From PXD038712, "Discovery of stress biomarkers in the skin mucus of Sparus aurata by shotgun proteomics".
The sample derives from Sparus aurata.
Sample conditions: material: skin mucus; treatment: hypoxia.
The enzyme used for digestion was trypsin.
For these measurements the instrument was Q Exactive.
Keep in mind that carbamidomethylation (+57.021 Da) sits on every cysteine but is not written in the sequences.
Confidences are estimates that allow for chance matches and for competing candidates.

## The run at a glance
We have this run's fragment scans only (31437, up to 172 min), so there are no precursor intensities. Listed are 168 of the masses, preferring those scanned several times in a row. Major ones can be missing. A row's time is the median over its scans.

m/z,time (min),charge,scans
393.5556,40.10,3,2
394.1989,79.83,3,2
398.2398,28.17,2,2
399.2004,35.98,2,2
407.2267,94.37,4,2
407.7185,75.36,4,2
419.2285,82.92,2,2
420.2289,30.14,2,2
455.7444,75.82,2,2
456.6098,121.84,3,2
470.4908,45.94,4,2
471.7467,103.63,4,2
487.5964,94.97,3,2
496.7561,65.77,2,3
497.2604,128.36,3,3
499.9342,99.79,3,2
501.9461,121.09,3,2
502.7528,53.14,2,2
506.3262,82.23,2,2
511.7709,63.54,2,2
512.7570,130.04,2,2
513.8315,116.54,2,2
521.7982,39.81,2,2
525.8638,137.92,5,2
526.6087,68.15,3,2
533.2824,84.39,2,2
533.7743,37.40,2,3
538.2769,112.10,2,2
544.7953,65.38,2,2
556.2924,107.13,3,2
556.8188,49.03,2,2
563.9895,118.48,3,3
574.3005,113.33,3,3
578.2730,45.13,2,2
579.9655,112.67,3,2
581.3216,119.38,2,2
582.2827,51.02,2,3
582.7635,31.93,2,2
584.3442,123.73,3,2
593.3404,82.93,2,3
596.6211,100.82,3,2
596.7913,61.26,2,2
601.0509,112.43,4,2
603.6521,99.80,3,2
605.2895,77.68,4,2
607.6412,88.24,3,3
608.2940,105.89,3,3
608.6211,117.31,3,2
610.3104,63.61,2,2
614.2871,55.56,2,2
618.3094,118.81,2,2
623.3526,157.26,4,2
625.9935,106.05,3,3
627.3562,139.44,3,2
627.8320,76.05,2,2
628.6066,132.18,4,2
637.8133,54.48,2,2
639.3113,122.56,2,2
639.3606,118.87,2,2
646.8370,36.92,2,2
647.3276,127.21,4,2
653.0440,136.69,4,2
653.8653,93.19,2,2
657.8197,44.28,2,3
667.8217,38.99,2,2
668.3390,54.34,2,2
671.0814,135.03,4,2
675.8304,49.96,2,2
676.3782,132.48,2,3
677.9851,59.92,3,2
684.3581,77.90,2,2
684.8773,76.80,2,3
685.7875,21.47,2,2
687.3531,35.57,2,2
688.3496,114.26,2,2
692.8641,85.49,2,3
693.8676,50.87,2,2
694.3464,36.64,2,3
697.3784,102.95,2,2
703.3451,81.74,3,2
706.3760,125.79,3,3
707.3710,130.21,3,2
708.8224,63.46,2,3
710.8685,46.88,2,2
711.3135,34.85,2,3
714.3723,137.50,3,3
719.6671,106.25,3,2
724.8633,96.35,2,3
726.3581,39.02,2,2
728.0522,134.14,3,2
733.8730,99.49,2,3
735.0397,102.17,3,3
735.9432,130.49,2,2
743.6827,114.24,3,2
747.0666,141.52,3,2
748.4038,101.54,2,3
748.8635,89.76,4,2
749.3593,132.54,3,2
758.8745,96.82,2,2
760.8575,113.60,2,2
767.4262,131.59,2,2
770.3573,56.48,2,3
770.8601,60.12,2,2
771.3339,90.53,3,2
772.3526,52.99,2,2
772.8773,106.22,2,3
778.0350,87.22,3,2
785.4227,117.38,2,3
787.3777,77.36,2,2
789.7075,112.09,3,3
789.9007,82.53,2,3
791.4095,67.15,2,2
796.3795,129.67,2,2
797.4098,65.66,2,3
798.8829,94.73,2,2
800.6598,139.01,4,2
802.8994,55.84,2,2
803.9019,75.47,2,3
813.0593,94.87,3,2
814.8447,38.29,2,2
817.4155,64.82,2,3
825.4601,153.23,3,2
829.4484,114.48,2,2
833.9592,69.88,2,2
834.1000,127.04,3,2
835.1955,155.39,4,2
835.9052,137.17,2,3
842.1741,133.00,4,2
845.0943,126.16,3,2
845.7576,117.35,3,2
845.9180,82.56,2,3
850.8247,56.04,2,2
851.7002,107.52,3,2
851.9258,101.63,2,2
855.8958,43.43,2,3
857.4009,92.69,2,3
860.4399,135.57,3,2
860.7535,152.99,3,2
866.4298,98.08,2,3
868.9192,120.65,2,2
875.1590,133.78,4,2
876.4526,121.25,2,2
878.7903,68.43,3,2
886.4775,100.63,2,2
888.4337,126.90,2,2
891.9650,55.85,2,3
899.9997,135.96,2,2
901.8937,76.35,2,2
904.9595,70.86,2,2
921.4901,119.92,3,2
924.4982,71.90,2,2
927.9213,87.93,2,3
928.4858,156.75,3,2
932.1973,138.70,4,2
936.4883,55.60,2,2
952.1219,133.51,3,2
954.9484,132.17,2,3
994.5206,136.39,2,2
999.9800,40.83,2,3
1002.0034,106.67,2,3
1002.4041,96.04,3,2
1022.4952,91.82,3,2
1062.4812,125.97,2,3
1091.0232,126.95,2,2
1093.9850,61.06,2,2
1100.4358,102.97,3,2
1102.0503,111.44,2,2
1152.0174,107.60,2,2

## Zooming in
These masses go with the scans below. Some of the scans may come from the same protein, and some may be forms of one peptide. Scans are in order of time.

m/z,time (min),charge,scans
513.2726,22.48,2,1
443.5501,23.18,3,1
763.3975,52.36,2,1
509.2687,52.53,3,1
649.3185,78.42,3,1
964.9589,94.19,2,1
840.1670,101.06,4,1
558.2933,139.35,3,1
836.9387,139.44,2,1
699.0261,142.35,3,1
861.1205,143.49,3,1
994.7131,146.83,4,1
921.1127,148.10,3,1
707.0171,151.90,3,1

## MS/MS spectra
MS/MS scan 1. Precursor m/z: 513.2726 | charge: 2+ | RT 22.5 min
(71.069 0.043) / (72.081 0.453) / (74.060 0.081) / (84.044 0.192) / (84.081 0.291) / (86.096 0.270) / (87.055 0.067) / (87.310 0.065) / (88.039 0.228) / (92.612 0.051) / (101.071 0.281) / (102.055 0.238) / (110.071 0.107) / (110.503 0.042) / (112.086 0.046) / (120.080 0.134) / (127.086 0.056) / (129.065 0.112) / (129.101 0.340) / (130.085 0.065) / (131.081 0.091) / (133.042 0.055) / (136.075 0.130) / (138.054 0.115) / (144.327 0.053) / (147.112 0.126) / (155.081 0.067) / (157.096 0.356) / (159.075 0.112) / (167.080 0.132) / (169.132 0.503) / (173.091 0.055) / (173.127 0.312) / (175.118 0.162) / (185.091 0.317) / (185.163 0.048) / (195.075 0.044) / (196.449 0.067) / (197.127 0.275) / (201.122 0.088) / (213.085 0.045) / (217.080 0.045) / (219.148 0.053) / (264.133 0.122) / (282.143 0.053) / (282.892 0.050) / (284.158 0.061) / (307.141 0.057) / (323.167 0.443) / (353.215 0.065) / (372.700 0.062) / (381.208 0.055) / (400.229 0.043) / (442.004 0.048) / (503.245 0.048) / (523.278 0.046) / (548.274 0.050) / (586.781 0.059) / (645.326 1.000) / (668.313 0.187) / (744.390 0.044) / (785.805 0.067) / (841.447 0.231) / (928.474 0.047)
Annotated peaks:
ion	m/z
immonium V	72.08
immonium T	74.06
immonium N	87.06
immonium R-NH3	112.09
a2	157.10
b2-H2O	167.08
y1	175.12
b2	185.09
b3-H2O	264.13
b3	282.14
int SPV	284.16
y6++	323.17
a4	353.22
y7++	372.70
b4	381.21
y5	548.27
y6	645.33
y7	744.39
y8	841.45
y9	928.47
Top candidate: PSPVPTNTGR
Match probability: 99%
From: Oxysterol-binding protein (LOC115575913, A0A671TYZ2)

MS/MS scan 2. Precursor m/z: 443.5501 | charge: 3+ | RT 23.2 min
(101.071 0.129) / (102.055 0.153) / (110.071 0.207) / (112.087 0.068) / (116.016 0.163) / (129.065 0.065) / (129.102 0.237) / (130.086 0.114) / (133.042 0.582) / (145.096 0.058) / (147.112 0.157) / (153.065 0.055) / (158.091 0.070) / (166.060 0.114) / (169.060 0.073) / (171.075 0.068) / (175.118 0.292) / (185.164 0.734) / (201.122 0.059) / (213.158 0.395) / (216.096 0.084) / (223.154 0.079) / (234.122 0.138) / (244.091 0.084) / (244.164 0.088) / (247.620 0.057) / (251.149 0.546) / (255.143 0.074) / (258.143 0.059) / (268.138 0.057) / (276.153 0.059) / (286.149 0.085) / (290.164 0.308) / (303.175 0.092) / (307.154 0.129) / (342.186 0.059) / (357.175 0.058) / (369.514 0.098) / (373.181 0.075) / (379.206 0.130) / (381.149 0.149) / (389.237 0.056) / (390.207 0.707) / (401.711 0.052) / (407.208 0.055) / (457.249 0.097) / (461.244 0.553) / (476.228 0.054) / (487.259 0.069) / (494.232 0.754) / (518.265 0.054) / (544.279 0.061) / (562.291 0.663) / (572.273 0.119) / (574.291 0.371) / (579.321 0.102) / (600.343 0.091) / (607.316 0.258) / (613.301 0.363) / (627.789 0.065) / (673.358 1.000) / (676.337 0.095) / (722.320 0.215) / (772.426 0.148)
Annotated peaks:
ion	m/z
immonium Q	101.07
immonium H	110.07
immonium R-NH3	112.09
immonium C(cam)	133.04
y1-NH3	158.09
y1	175.12
a2	223.15
b4++	247.62
b2	251.15
y2-NH3	286.15
y2	303.18
int QDI	357.18
y3-NH3	373.18
b3	379.21
int HQD	381.15
y3	390.21
y4	461.24
b4	494.23
y5-H2O	544.28
y5	562.29
a5	579.32
b5	607.32
y6	722.32
Top candidate: LHQDICTASQR
Match probability: 99%
From: Oxysterol-binding protein (LOC115575913, A0A671TYZ2)

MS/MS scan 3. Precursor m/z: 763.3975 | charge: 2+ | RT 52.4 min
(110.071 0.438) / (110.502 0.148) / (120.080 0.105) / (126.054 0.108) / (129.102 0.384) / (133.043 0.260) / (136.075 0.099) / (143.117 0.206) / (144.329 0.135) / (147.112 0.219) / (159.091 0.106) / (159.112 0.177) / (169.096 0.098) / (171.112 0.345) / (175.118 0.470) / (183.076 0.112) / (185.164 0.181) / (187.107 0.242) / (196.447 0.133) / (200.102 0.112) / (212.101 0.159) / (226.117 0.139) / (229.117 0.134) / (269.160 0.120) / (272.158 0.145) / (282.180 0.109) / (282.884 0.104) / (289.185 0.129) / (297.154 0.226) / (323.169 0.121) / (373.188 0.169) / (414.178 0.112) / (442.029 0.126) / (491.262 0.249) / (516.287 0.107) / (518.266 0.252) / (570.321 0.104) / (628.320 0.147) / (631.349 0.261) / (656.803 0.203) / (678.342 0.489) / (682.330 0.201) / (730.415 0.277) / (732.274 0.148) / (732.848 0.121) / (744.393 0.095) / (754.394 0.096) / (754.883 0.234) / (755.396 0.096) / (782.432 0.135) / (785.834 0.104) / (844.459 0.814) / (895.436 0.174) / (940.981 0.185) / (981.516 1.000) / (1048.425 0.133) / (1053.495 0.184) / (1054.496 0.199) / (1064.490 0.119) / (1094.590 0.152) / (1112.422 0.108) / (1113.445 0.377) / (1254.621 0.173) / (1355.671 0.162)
Annotated peaks:
ion	m/z
immonium H	110.07
immonium C(cam)	133.04
a2	143.12
b2	171.11
y1	175.12
b3	272.16
b4-H2O	414.18
y8++	491.26
y4	518.27
y5	631.35
y11++	678.34
b6	682.33
y6	730.42
prec-H2O++	754.39
prec-NH3++	754.88
y7	844.46
b8	895.44
y8	981.52
y9	1094.59
y10	1254.62
y11	1355.67
Top candidate: AVTCIHNVLSQQR
Match probability: 99%
From: Oxysterol-binding protein (LOC115575913, A0A671TYZ2)

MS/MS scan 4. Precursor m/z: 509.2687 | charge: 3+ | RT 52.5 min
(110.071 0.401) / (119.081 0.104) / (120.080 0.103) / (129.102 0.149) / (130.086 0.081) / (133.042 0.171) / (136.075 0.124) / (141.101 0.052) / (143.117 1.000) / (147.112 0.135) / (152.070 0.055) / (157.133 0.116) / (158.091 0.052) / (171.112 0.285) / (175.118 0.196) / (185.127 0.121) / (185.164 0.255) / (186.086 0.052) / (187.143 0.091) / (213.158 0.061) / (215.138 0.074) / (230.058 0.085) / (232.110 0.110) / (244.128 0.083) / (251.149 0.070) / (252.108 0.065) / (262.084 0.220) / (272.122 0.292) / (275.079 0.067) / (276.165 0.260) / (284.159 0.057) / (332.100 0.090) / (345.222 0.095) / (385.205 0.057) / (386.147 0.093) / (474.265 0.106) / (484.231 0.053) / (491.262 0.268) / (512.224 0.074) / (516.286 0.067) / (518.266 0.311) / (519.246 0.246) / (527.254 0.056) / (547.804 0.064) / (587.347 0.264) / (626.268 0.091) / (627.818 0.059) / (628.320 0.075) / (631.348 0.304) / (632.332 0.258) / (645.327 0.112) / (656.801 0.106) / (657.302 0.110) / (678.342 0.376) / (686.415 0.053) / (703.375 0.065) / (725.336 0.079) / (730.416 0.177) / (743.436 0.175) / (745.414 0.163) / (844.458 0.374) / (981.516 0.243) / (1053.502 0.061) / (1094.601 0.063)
Same neutral mass as scan 3, in a different charge state and at about the same time. Shared peaks include that scan's y4, y5, y6, y7, y8, y8++, y9 and y11++.
Annotated peaks:
ion	m/z
immonium H	110.07
immonium C(cam)	133.04
a2	143.12
y1-NH3	158.09
b2	171.11
y1	175.12
int VL-CO	185.16
int VL	213.16
int IH	251.15
int HN	252.11
int TC	262.08
y8++	491.26
int TCIH	512.22
y4	518.27
y9++	547.80
y10++	627.82
y10++ isotope	628.32
y5	631.35
y11++	678.34
y6	730.42
y7	844.46
y8	981.52
y9	1094.60
Top candidate: AVTCIHNVLSQQR
Match probability: 99%
From: Oxysterol-binding protein (LOC115575913, A0A671TYZ2)
Probably co-isolated: DGVILGADTR [z=2] - b3 272.12, y2 276.17, b4 385.21, y5 519.25, y6 632.33, y7 745.41

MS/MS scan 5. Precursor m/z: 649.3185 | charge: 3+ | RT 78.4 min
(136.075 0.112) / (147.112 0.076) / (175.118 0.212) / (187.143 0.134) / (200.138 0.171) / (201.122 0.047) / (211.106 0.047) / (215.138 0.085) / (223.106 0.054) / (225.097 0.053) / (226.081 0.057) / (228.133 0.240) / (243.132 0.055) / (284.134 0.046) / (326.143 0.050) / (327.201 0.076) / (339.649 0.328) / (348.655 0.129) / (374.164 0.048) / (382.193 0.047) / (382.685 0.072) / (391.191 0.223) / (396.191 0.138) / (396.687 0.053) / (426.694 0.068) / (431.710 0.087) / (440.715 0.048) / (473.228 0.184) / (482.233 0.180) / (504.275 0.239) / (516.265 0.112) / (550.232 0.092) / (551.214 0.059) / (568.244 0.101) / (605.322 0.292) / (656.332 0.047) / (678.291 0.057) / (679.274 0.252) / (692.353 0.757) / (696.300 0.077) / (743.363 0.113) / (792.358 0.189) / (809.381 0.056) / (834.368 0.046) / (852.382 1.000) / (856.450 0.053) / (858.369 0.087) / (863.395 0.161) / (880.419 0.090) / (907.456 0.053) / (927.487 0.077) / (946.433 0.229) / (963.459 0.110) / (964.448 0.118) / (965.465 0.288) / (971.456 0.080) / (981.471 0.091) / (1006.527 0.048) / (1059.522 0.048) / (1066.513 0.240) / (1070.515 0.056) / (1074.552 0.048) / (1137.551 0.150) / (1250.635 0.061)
Annotated peaks:
ion	m/z
y1	175.12
int TL-CO	187.14
int LS	201.12
int TL	215.14
b2-H2O	225.10
b2-NH3	226.08
b3-H2O	326.14
b6-H2O++	339.65
b6++	348.66
y3-NH3	374.16
y3	391.19
b7-H2O++	396.19
b7-NH3++	396.69
y7++	426.69
b8-H2O++	431.71
b8++	440.72
b9-H2O++	482.23
y4	504.28
b5-H2O	550.23
b5-NH3	551.21
b5	568.24
y5	605.32
b6-H2O	678.29
b6-NH3	679.27
y6	692.35
b6	696.30
b7-NH3	792.36
b7	809.38
y7-H2O	834.37
y7	852.38
b8-NH3	863.40
b8	880.42
b9-H2O	963.46
b9-NH3	964.45
y8	965.47
b9	981.47
y9	1066.51
y10	1137.55
y11	1250.64
Top candidate: QNTSHQLATLCSTLSER
Match probability: 99%
From: Oxysterol-binding protein (LOC115575913, A0A671TYZ2)
Probably co-isolated: VQASLSANTFAITGHAETK [z=3] - y1 147.11, b2 228.13, y7 743.36, y8 856.45, y9 927.49, y10 1074.55

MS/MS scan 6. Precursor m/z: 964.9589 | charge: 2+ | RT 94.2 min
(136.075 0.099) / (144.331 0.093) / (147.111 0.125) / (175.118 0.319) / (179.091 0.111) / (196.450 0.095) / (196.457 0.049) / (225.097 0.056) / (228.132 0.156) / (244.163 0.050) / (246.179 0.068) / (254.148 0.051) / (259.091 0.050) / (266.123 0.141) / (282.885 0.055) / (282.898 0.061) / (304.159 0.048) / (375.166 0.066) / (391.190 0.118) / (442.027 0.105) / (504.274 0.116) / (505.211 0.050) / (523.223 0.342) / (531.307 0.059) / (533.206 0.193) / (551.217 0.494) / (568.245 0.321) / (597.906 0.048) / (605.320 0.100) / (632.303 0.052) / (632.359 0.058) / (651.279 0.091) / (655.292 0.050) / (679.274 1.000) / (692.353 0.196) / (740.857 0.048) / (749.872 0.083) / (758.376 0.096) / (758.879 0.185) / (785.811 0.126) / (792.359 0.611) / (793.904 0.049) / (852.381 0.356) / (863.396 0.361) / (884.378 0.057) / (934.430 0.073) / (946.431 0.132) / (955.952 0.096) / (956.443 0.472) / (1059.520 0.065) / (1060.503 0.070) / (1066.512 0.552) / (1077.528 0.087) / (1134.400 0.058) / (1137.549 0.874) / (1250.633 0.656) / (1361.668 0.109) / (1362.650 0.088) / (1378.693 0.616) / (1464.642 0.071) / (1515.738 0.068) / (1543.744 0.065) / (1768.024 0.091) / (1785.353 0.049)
Against scan 5, this peptide measures about 17.03 Da lighter. The peaks in common include scan 5's y3, y4, y5, y6, y7, y9, y10 and y11. Moved by the same mass: scan 5's b5 to 551.22, b6 to 679.27, b7 to 792.36, b8 to 863.40.
Annotated peaks:
ion	m/z
y1	175.12
int SH	225.10
int HQ	266.12
y2	304.16
int TLC	375.17
y3	391.19
y4	504.27
a5	523.22
b5-H2O	533.21
b5	551.22
y5	605.32
a6	651.28
b6	679.27
y6	692.35
y13++	758.38
b7	792.36
y7	852.38
b8	863.40
b9-H2O	946.43
prec-H2O++	955.95
prec-NH3++	956.44
b10-H2O	1059.52
b10-NH3	1060.50
y9	1066.51
b10	1077.53
y10	1137.55
y11	1250.63
y12-NH3	1361.67
y12	1378.69
y13	1515.74
Top candidate: (pyro)-QNTSHQLATLCSTLSER
Match probability: 99%
From: Oxysterol-binding protein (LOC115575913, A0A671TYZ2)

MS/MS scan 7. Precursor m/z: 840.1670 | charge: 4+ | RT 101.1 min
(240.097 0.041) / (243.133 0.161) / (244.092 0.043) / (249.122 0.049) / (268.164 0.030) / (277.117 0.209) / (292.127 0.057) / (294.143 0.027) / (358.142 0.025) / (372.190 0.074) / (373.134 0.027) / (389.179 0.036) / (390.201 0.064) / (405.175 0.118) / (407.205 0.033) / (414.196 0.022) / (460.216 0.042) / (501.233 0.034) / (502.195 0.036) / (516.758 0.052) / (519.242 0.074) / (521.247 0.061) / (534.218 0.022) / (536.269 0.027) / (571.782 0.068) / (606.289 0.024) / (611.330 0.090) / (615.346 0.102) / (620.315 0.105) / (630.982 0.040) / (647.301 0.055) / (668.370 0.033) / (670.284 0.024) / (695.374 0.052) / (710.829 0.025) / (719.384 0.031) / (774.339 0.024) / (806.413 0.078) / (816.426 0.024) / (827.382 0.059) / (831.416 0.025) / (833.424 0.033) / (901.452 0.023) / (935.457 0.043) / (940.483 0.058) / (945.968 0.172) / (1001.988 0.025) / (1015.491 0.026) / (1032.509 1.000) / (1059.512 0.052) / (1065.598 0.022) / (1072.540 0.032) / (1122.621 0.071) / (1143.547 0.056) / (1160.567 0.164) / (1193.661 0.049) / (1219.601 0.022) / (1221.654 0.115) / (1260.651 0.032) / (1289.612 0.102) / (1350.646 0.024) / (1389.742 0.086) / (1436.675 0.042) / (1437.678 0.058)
Annotated peaks:
ion	m/z
b3-H2O	268.16
y12++	611.33
y6	615.35
y19+++	630.98
y14++	695.37
y9	940.48
y19++	945.97
b11-H2O	1059.51
y12	1221.65
y14	1389.74
Top candidate: ATLPQYASSASVYQPEMGSPAPAITSHPGVTNK
Match probability: 60%
From: Oxysterol-binding protein (LOC115575913, A0A671TYZ2), if the peptide is right

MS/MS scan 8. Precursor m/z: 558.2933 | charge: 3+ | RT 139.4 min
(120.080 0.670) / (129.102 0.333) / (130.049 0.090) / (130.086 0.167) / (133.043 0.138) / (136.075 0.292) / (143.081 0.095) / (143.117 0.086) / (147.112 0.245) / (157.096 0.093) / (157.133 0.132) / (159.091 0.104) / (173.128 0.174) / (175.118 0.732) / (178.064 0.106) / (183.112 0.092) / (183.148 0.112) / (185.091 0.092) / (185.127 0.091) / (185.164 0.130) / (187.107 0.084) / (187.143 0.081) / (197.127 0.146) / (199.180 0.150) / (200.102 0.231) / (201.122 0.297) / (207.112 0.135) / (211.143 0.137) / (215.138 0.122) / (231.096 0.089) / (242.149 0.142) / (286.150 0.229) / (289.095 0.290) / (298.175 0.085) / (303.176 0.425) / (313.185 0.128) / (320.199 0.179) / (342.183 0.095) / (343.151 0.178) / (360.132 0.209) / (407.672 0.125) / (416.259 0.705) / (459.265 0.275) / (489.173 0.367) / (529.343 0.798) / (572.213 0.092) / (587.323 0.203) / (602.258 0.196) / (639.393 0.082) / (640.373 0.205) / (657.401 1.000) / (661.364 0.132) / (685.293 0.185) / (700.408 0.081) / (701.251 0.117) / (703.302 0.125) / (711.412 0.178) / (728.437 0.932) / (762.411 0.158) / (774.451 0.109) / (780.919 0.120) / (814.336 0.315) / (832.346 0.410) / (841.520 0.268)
Annotated peaks:
ion	m/z
a1	133.04
int LA-CO	157.13
y1	175.12
int LA	185.13
int LT-CO	187.14
int LT-H2O	197.13
int QA	200.10
int LT	215.14
int TE	231.10
int QL	242.15
y2-NH3	286.15
b2	289.10
y2	303.18
int LAQ	313.19
b3	360.13
y3	416.26
b4	489.17
y4	529.34
b5	602.26
y5-NH3	640.37
y5	657.40
b6-H2O	685.29
b6	703.30
y6-NH3	711.41
y6	728.44
b7-H2O	814.34
b7	832.35
y7	841.52
Top candidate: CQAELTELAQLIQR
Match probability: 99%
From: Oxysterol-binding protein (LOC115575913, A0A671TYZ2)
Probably co-isolated: SPLVMDVLNIQGVQR [z=3] - b2 185.09, b3 298.18, y4 459.27, y5 587.32, y6 700.41

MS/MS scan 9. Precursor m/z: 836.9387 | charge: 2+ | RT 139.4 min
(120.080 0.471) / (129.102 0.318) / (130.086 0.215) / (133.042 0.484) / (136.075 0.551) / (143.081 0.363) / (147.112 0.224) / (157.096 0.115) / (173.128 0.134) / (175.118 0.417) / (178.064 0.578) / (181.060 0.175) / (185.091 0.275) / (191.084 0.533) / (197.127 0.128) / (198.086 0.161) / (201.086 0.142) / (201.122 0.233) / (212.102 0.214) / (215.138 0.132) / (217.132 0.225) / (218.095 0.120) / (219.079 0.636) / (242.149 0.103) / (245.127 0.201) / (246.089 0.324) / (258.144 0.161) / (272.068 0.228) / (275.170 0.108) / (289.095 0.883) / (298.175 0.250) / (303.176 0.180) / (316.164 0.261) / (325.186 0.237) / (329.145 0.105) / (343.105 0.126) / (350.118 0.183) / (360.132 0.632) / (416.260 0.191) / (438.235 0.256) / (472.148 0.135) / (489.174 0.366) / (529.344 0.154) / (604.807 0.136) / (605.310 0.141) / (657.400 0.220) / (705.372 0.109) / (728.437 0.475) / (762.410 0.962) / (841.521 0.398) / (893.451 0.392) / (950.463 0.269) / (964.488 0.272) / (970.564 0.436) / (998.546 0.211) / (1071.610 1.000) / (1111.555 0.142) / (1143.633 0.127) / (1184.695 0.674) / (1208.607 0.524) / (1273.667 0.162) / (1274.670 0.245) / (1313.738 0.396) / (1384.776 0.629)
Same neutral mass as scan 8, in a different charge state and at about the same time. Shared peaks include that scan's b4, y1, y2, y3, y4, y5, y6 and y7.
Annotated peaks:
ion	m/z
a1	133.04
y1	175.12
int LT-H2O	197.13
int AE	201.09
int LT	215.14
int QL	242.15
b2-NH3	272.07
b2	289.10
y2	303.18
int QAE	329.15
b3-NH3	343.11
b3	360.13
y3	416.26
b4-NH3	472.15
b4	489.17
y4	529.34
y5	657.40
y6	728.44
y7	841.52
y8	970.56
y9	1071.61
y10	1184.70
y11	1313.74
y12	1384.78
Top candidate: CQAELTELAQLIQR
Match probability: 99%
From: Oxysterol-binding protein (LOC115575913, A0A671TYZ2)
Probably co-isolated: SMMNPFAMPNLYQK [z=2] - y1 147.11, b2 219.08, y2 275.17, b3 350.12, y3 438.24, y6 762.41, y7 893.45, y8 964.49, y9 1111.56, y10 1208.61

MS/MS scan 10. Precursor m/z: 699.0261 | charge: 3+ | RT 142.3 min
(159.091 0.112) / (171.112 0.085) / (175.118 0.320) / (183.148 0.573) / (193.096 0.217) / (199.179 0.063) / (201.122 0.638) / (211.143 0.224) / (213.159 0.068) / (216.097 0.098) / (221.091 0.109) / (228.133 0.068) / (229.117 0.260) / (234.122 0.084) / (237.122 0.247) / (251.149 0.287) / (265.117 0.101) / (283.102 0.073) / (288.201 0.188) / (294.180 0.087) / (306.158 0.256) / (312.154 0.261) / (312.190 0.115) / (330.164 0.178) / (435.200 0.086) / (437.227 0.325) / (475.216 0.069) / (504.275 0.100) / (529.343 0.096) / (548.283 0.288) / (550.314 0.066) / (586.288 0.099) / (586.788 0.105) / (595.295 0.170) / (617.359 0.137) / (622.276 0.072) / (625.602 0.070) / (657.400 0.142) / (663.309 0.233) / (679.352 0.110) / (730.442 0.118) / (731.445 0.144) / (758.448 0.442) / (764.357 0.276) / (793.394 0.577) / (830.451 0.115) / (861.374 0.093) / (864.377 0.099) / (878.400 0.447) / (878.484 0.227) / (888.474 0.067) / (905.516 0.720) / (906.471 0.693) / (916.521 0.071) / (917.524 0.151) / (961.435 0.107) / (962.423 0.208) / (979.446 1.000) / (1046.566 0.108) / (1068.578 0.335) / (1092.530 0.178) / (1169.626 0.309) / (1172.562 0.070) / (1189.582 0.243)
Annotated peaks:
ion	m/z
immonium W	159.09
int GL	171.11
y1	175.12
int LP-CO	183.15
int LP	211.14
int TN	216.10
int GGL	228.13
b2	251.15
int PIT-H2O	294.18
y2	306.16
int PIT	312.19
y3	435.20
b3	437.23
y4	548.28
b4	550.31
y10-H2O++	586.29
y10-H2O++ isotope	586.79
y10++	595.30
y5	663.31
b5	679.35
y6	764.36
b7	793.39
y7-NH3	861.37
y7	878.40
a8	878.48
b8-H2O	888.47
b8	906.47
y8-H2O	961.44
y8-NH3	962.42
y8	979.45
y9	1092.53
y10-NH3	1172.56
y10	1189.58
Top candidate: LHWLEGGLPITNTDLEMR
Match probability: 99%
From: Oxysterol-binding protein (LOC115575913, A0A671TYZ2)
Probably co-isolated: DITYFTQQLLR [z=2] - b2 229.12, y2 288.20, b3 330.16, y4 529.34, y5 657.40, y6 758.45, y7 905.52, y8 1068.58, y9 1169.63

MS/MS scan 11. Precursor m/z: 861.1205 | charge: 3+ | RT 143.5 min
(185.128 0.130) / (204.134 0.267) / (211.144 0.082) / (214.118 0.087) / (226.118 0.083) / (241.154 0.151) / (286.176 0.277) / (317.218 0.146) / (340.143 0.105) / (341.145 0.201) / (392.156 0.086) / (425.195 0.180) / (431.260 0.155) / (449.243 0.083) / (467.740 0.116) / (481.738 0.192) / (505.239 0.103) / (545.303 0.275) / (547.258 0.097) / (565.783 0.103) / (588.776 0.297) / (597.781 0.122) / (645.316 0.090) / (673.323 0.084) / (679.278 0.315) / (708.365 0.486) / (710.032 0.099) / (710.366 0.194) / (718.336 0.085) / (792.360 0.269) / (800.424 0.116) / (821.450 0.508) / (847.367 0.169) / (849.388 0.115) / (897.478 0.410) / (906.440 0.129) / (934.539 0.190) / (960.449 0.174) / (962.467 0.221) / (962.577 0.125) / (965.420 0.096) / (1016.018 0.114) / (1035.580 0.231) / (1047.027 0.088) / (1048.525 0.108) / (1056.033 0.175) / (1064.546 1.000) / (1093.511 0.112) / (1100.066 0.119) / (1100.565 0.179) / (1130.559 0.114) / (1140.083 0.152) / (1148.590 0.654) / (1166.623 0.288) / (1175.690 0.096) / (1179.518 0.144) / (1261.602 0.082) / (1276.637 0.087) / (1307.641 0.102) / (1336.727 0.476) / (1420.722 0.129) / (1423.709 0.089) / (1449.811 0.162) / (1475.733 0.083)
Annotated peaks:
ion	m/z
int AI	185.13
y2	204.13
int IP	211.14
int APG	226.12
b3	286.18
y3	317.22
int PGAD	341.15
int YNN	392.16
y4	431.26
int LYNN	505.24
y5	545.30
y6	708.37
y7	821.45
y8	934.54
y19++	1016.02
y9	1035.58
y20-NH3++	1056.03
y20++	1064.55
y21++	1100.07
y21++ isotope	1100.57
y22-NH3++	1140.08
y22++	1148.59
y10	1166.62
y12	1336.73
y13	1449.81
Top candidate: TAIPAPGADNSHIGIMTILYNNIGK
Match probability: 99%
From: Oxysterol-binding protein (LOC115575913, A0A671TYZ2)

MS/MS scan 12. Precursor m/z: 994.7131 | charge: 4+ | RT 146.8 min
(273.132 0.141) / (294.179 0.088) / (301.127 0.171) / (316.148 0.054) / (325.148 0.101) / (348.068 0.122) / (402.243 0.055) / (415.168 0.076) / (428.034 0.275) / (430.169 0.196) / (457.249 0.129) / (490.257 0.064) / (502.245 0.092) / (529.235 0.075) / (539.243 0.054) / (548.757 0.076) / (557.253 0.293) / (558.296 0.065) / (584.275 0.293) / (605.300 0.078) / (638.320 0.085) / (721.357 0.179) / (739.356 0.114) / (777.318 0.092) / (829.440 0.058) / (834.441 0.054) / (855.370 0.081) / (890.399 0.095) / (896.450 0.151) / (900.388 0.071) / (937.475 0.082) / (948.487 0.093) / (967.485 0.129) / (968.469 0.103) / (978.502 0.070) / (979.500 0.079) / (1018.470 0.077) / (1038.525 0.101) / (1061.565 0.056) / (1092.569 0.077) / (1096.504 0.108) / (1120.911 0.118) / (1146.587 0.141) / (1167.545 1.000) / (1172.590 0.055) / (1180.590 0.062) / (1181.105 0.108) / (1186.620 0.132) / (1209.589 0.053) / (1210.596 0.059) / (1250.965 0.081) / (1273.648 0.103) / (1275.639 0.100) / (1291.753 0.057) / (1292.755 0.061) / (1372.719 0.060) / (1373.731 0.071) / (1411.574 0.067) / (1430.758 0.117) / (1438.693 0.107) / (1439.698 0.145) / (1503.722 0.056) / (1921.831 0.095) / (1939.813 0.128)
Annotated peaks:
ion	m/z
a2	273.13
b2	301.13
int TVD	316.15
b3	430.17
b4	529.24
int PGSTVD	557.25
y10++	584.28
y7	900.39
y10	1167.55
b16	1939.81
Top candidate: NWEVLDDLQHPDMCSVPGSTVDLSIPGICEGYLMK
Match probability: 60%
From: Oxysterol-binding protein (LOC115575913, A0A671TYZ2), if the peptide is right

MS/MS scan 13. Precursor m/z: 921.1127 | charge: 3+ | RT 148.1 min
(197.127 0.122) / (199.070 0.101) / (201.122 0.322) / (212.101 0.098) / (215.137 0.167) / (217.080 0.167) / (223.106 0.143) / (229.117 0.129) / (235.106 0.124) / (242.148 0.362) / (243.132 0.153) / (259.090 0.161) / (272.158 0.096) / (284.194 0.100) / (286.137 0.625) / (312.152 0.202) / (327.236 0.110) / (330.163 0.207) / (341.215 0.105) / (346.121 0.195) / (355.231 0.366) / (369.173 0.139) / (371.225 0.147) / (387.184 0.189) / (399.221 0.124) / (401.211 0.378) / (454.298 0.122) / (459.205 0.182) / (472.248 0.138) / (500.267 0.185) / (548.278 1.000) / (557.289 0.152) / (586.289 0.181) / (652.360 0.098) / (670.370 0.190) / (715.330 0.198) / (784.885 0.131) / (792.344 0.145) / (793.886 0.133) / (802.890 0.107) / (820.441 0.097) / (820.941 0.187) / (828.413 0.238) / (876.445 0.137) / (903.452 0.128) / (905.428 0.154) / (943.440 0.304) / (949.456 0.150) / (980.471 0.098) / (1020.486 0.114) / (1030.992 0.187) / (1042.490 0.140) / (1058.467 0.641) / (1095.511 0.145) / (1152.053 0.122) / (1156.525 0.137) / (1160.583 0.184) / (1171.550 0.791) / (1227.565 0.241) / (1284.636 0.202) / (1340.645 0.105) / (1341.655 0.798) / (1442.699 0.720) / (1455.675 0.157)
Annotated peaks:
ion	m/z
b2	201.12
b3-H2O	312.15
b3	330.16
int SEE	346.12
b4	459.21
y4	548.28
y13++	784.89
y6	792.34
y7	905.43
y16++	949.46
y17++	1030.99
y8	1042.49
y18++	1095.51
y19++	1152.05
y9	1156.53
y10	1227.57
y11	1340.65
y12	1455.68
Top candidate: LSEELEYSELLDIANHIEDPFER
Match probability: 99%
From: Oxysterol-binding protein (LOC115575913, A0A671TYZ2)

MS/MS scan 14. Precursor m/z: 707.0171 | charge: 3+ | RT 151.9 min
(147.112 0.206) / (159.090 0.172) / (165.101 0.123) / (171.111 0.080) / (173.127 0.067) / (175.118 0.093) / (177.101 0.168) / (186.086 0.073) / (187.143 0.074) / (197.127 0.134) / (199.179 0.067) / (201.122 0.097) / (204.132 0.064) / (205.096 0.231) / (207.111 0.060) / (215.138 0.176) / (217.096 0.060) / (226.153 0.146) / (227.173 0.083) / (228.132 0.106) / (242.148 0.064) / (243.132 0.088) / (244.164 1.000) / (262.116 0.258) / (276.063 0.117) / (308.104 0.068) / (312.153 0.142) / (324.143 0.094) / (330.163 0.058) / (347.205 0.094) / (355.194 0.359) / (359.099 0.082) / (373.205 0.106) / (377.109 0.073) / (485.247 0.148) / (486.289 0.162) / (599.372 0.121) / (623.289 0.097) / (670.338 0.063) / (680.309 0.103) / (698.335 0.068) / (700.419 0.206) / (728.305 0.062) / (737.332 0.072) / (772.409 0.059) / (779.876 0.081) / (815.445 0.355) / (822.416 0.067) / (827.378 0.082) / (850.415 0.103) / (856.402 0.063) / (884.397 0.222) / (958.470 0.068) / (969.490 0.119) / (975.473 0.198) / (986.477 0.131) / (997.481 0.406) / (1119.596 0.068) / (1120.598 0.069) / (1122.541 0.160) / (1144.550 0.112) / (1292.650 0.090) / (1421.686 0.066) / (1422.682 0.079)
Annotated peaks:
ion	m/z
y1	147.11
immonium W	159.09
int GL	171.11
a2	177.10
int TL-CO	187.14
int TL-H2O	197.13
int LL-CO	199.18
b2	205.10
int TL	215.14
y2-H2O	226.15
int LL	227.17
int GGL	228.13
int LE	243.13
y2	244.16
b3	262.12
int CD	276.06
int FC	308.10
int DTL-H2O	312.15
int WH	324.14
int DTL	330.16
y3-H2O	355.19
int CDT-H2O	359.10
y3	373.21
int CDT	377.11
y4	486.29
y5	599.37
a6	670.34
b6	698.34
y6	700.42
y13++	779.88
y7	815.45
b7	827.38
a8	856.40
b8	884.40
a9	969.49
y8	975.47
y17++	986.48
b9	997.48
y9	1122.54
b10	1144.55
y11	1292.65
y12	1421.69
y12 isotope	1422.68
Top candidate: FGGLWHEGIFCDTLLEPK
Match probability: 99%
From: Oxysterol-binding protein (LOC115575913, A0A671TYZ2)

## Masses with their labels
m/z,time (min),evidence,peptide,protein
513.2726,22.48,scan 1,PSPVPTNTGR,Oxysterol-binding protein (A0A671TYZ2)
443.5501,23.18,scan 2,LHQDICTASQR,Oxysterol-binding protein (A0A671TYZ2)
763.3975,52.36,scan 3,AVTCIHNVLSQQR,Oxysterol-binding protein (A0A671TYZ2)
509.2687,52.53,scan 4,AVTCIHNVLSQQR,Oxysterol-binding protein (A0A671TYZ2)
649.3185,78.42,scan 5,QNTSHQLATLCSTLSER,Oxysterol-binding protein (A0A671TYZ2)
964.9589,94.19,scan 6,(pyro)-QNTSHQLATLCSTLSER,Oxysterol-binding protein (A0A671TYZ2)
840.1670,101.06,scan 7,ATLPQYASSASVYQPEMGSPAPAITSHPGVTNK (uncertain),"Oxysterol-binding protein (A0A671TYZ2), if the peptide is right"
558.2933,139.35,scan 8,CQAELTELAQLIQR,Oxysterol-binding protein (A0A671TYZ2)
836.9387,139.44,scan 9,CQAELTELAQLIQR,Oxysterol-binding protein (A0A671TYZ2)
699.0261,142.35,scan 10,LHWLEGGLPITNTDLEMR,Oxysterol-binding protein (A0A671TYZ2)
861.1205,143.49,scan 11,TAIPAPGADNSHIGIMTILYNNIGK,Oxysterol-binding protein (A0A671TYZ2)
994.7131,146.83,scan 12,NWEVLDDLQHPDMCSVPGSTVDLSIPGICEGYLMK (uncertain),"Oxysterol-binding protein (A0A671TYZ2), if the peptide is right"
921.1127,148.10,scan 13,LSEELEYSELLDIANHIEDPFER,Oxysterol-binding protein (A0A671TYZ2)
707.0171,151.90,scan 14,FGGLWHEGIFCDTLLEPK,Oxysterol-binding protein (A0A671TYZ2)

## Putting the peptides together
- Scans 1, 2, 3, 4, 5, 6, 8, 9, 10, 11, 13 and 14: 9 peptides of Oxysterol-binding protein (LOC115575913, A0A671TYZ2). These scans cover residues 268-299, 373-383, 413-429, 506-515, 517-541, 562-584, 689-701 and 755-772 of its 896 residues. Scans 7 and 12 may belong here too.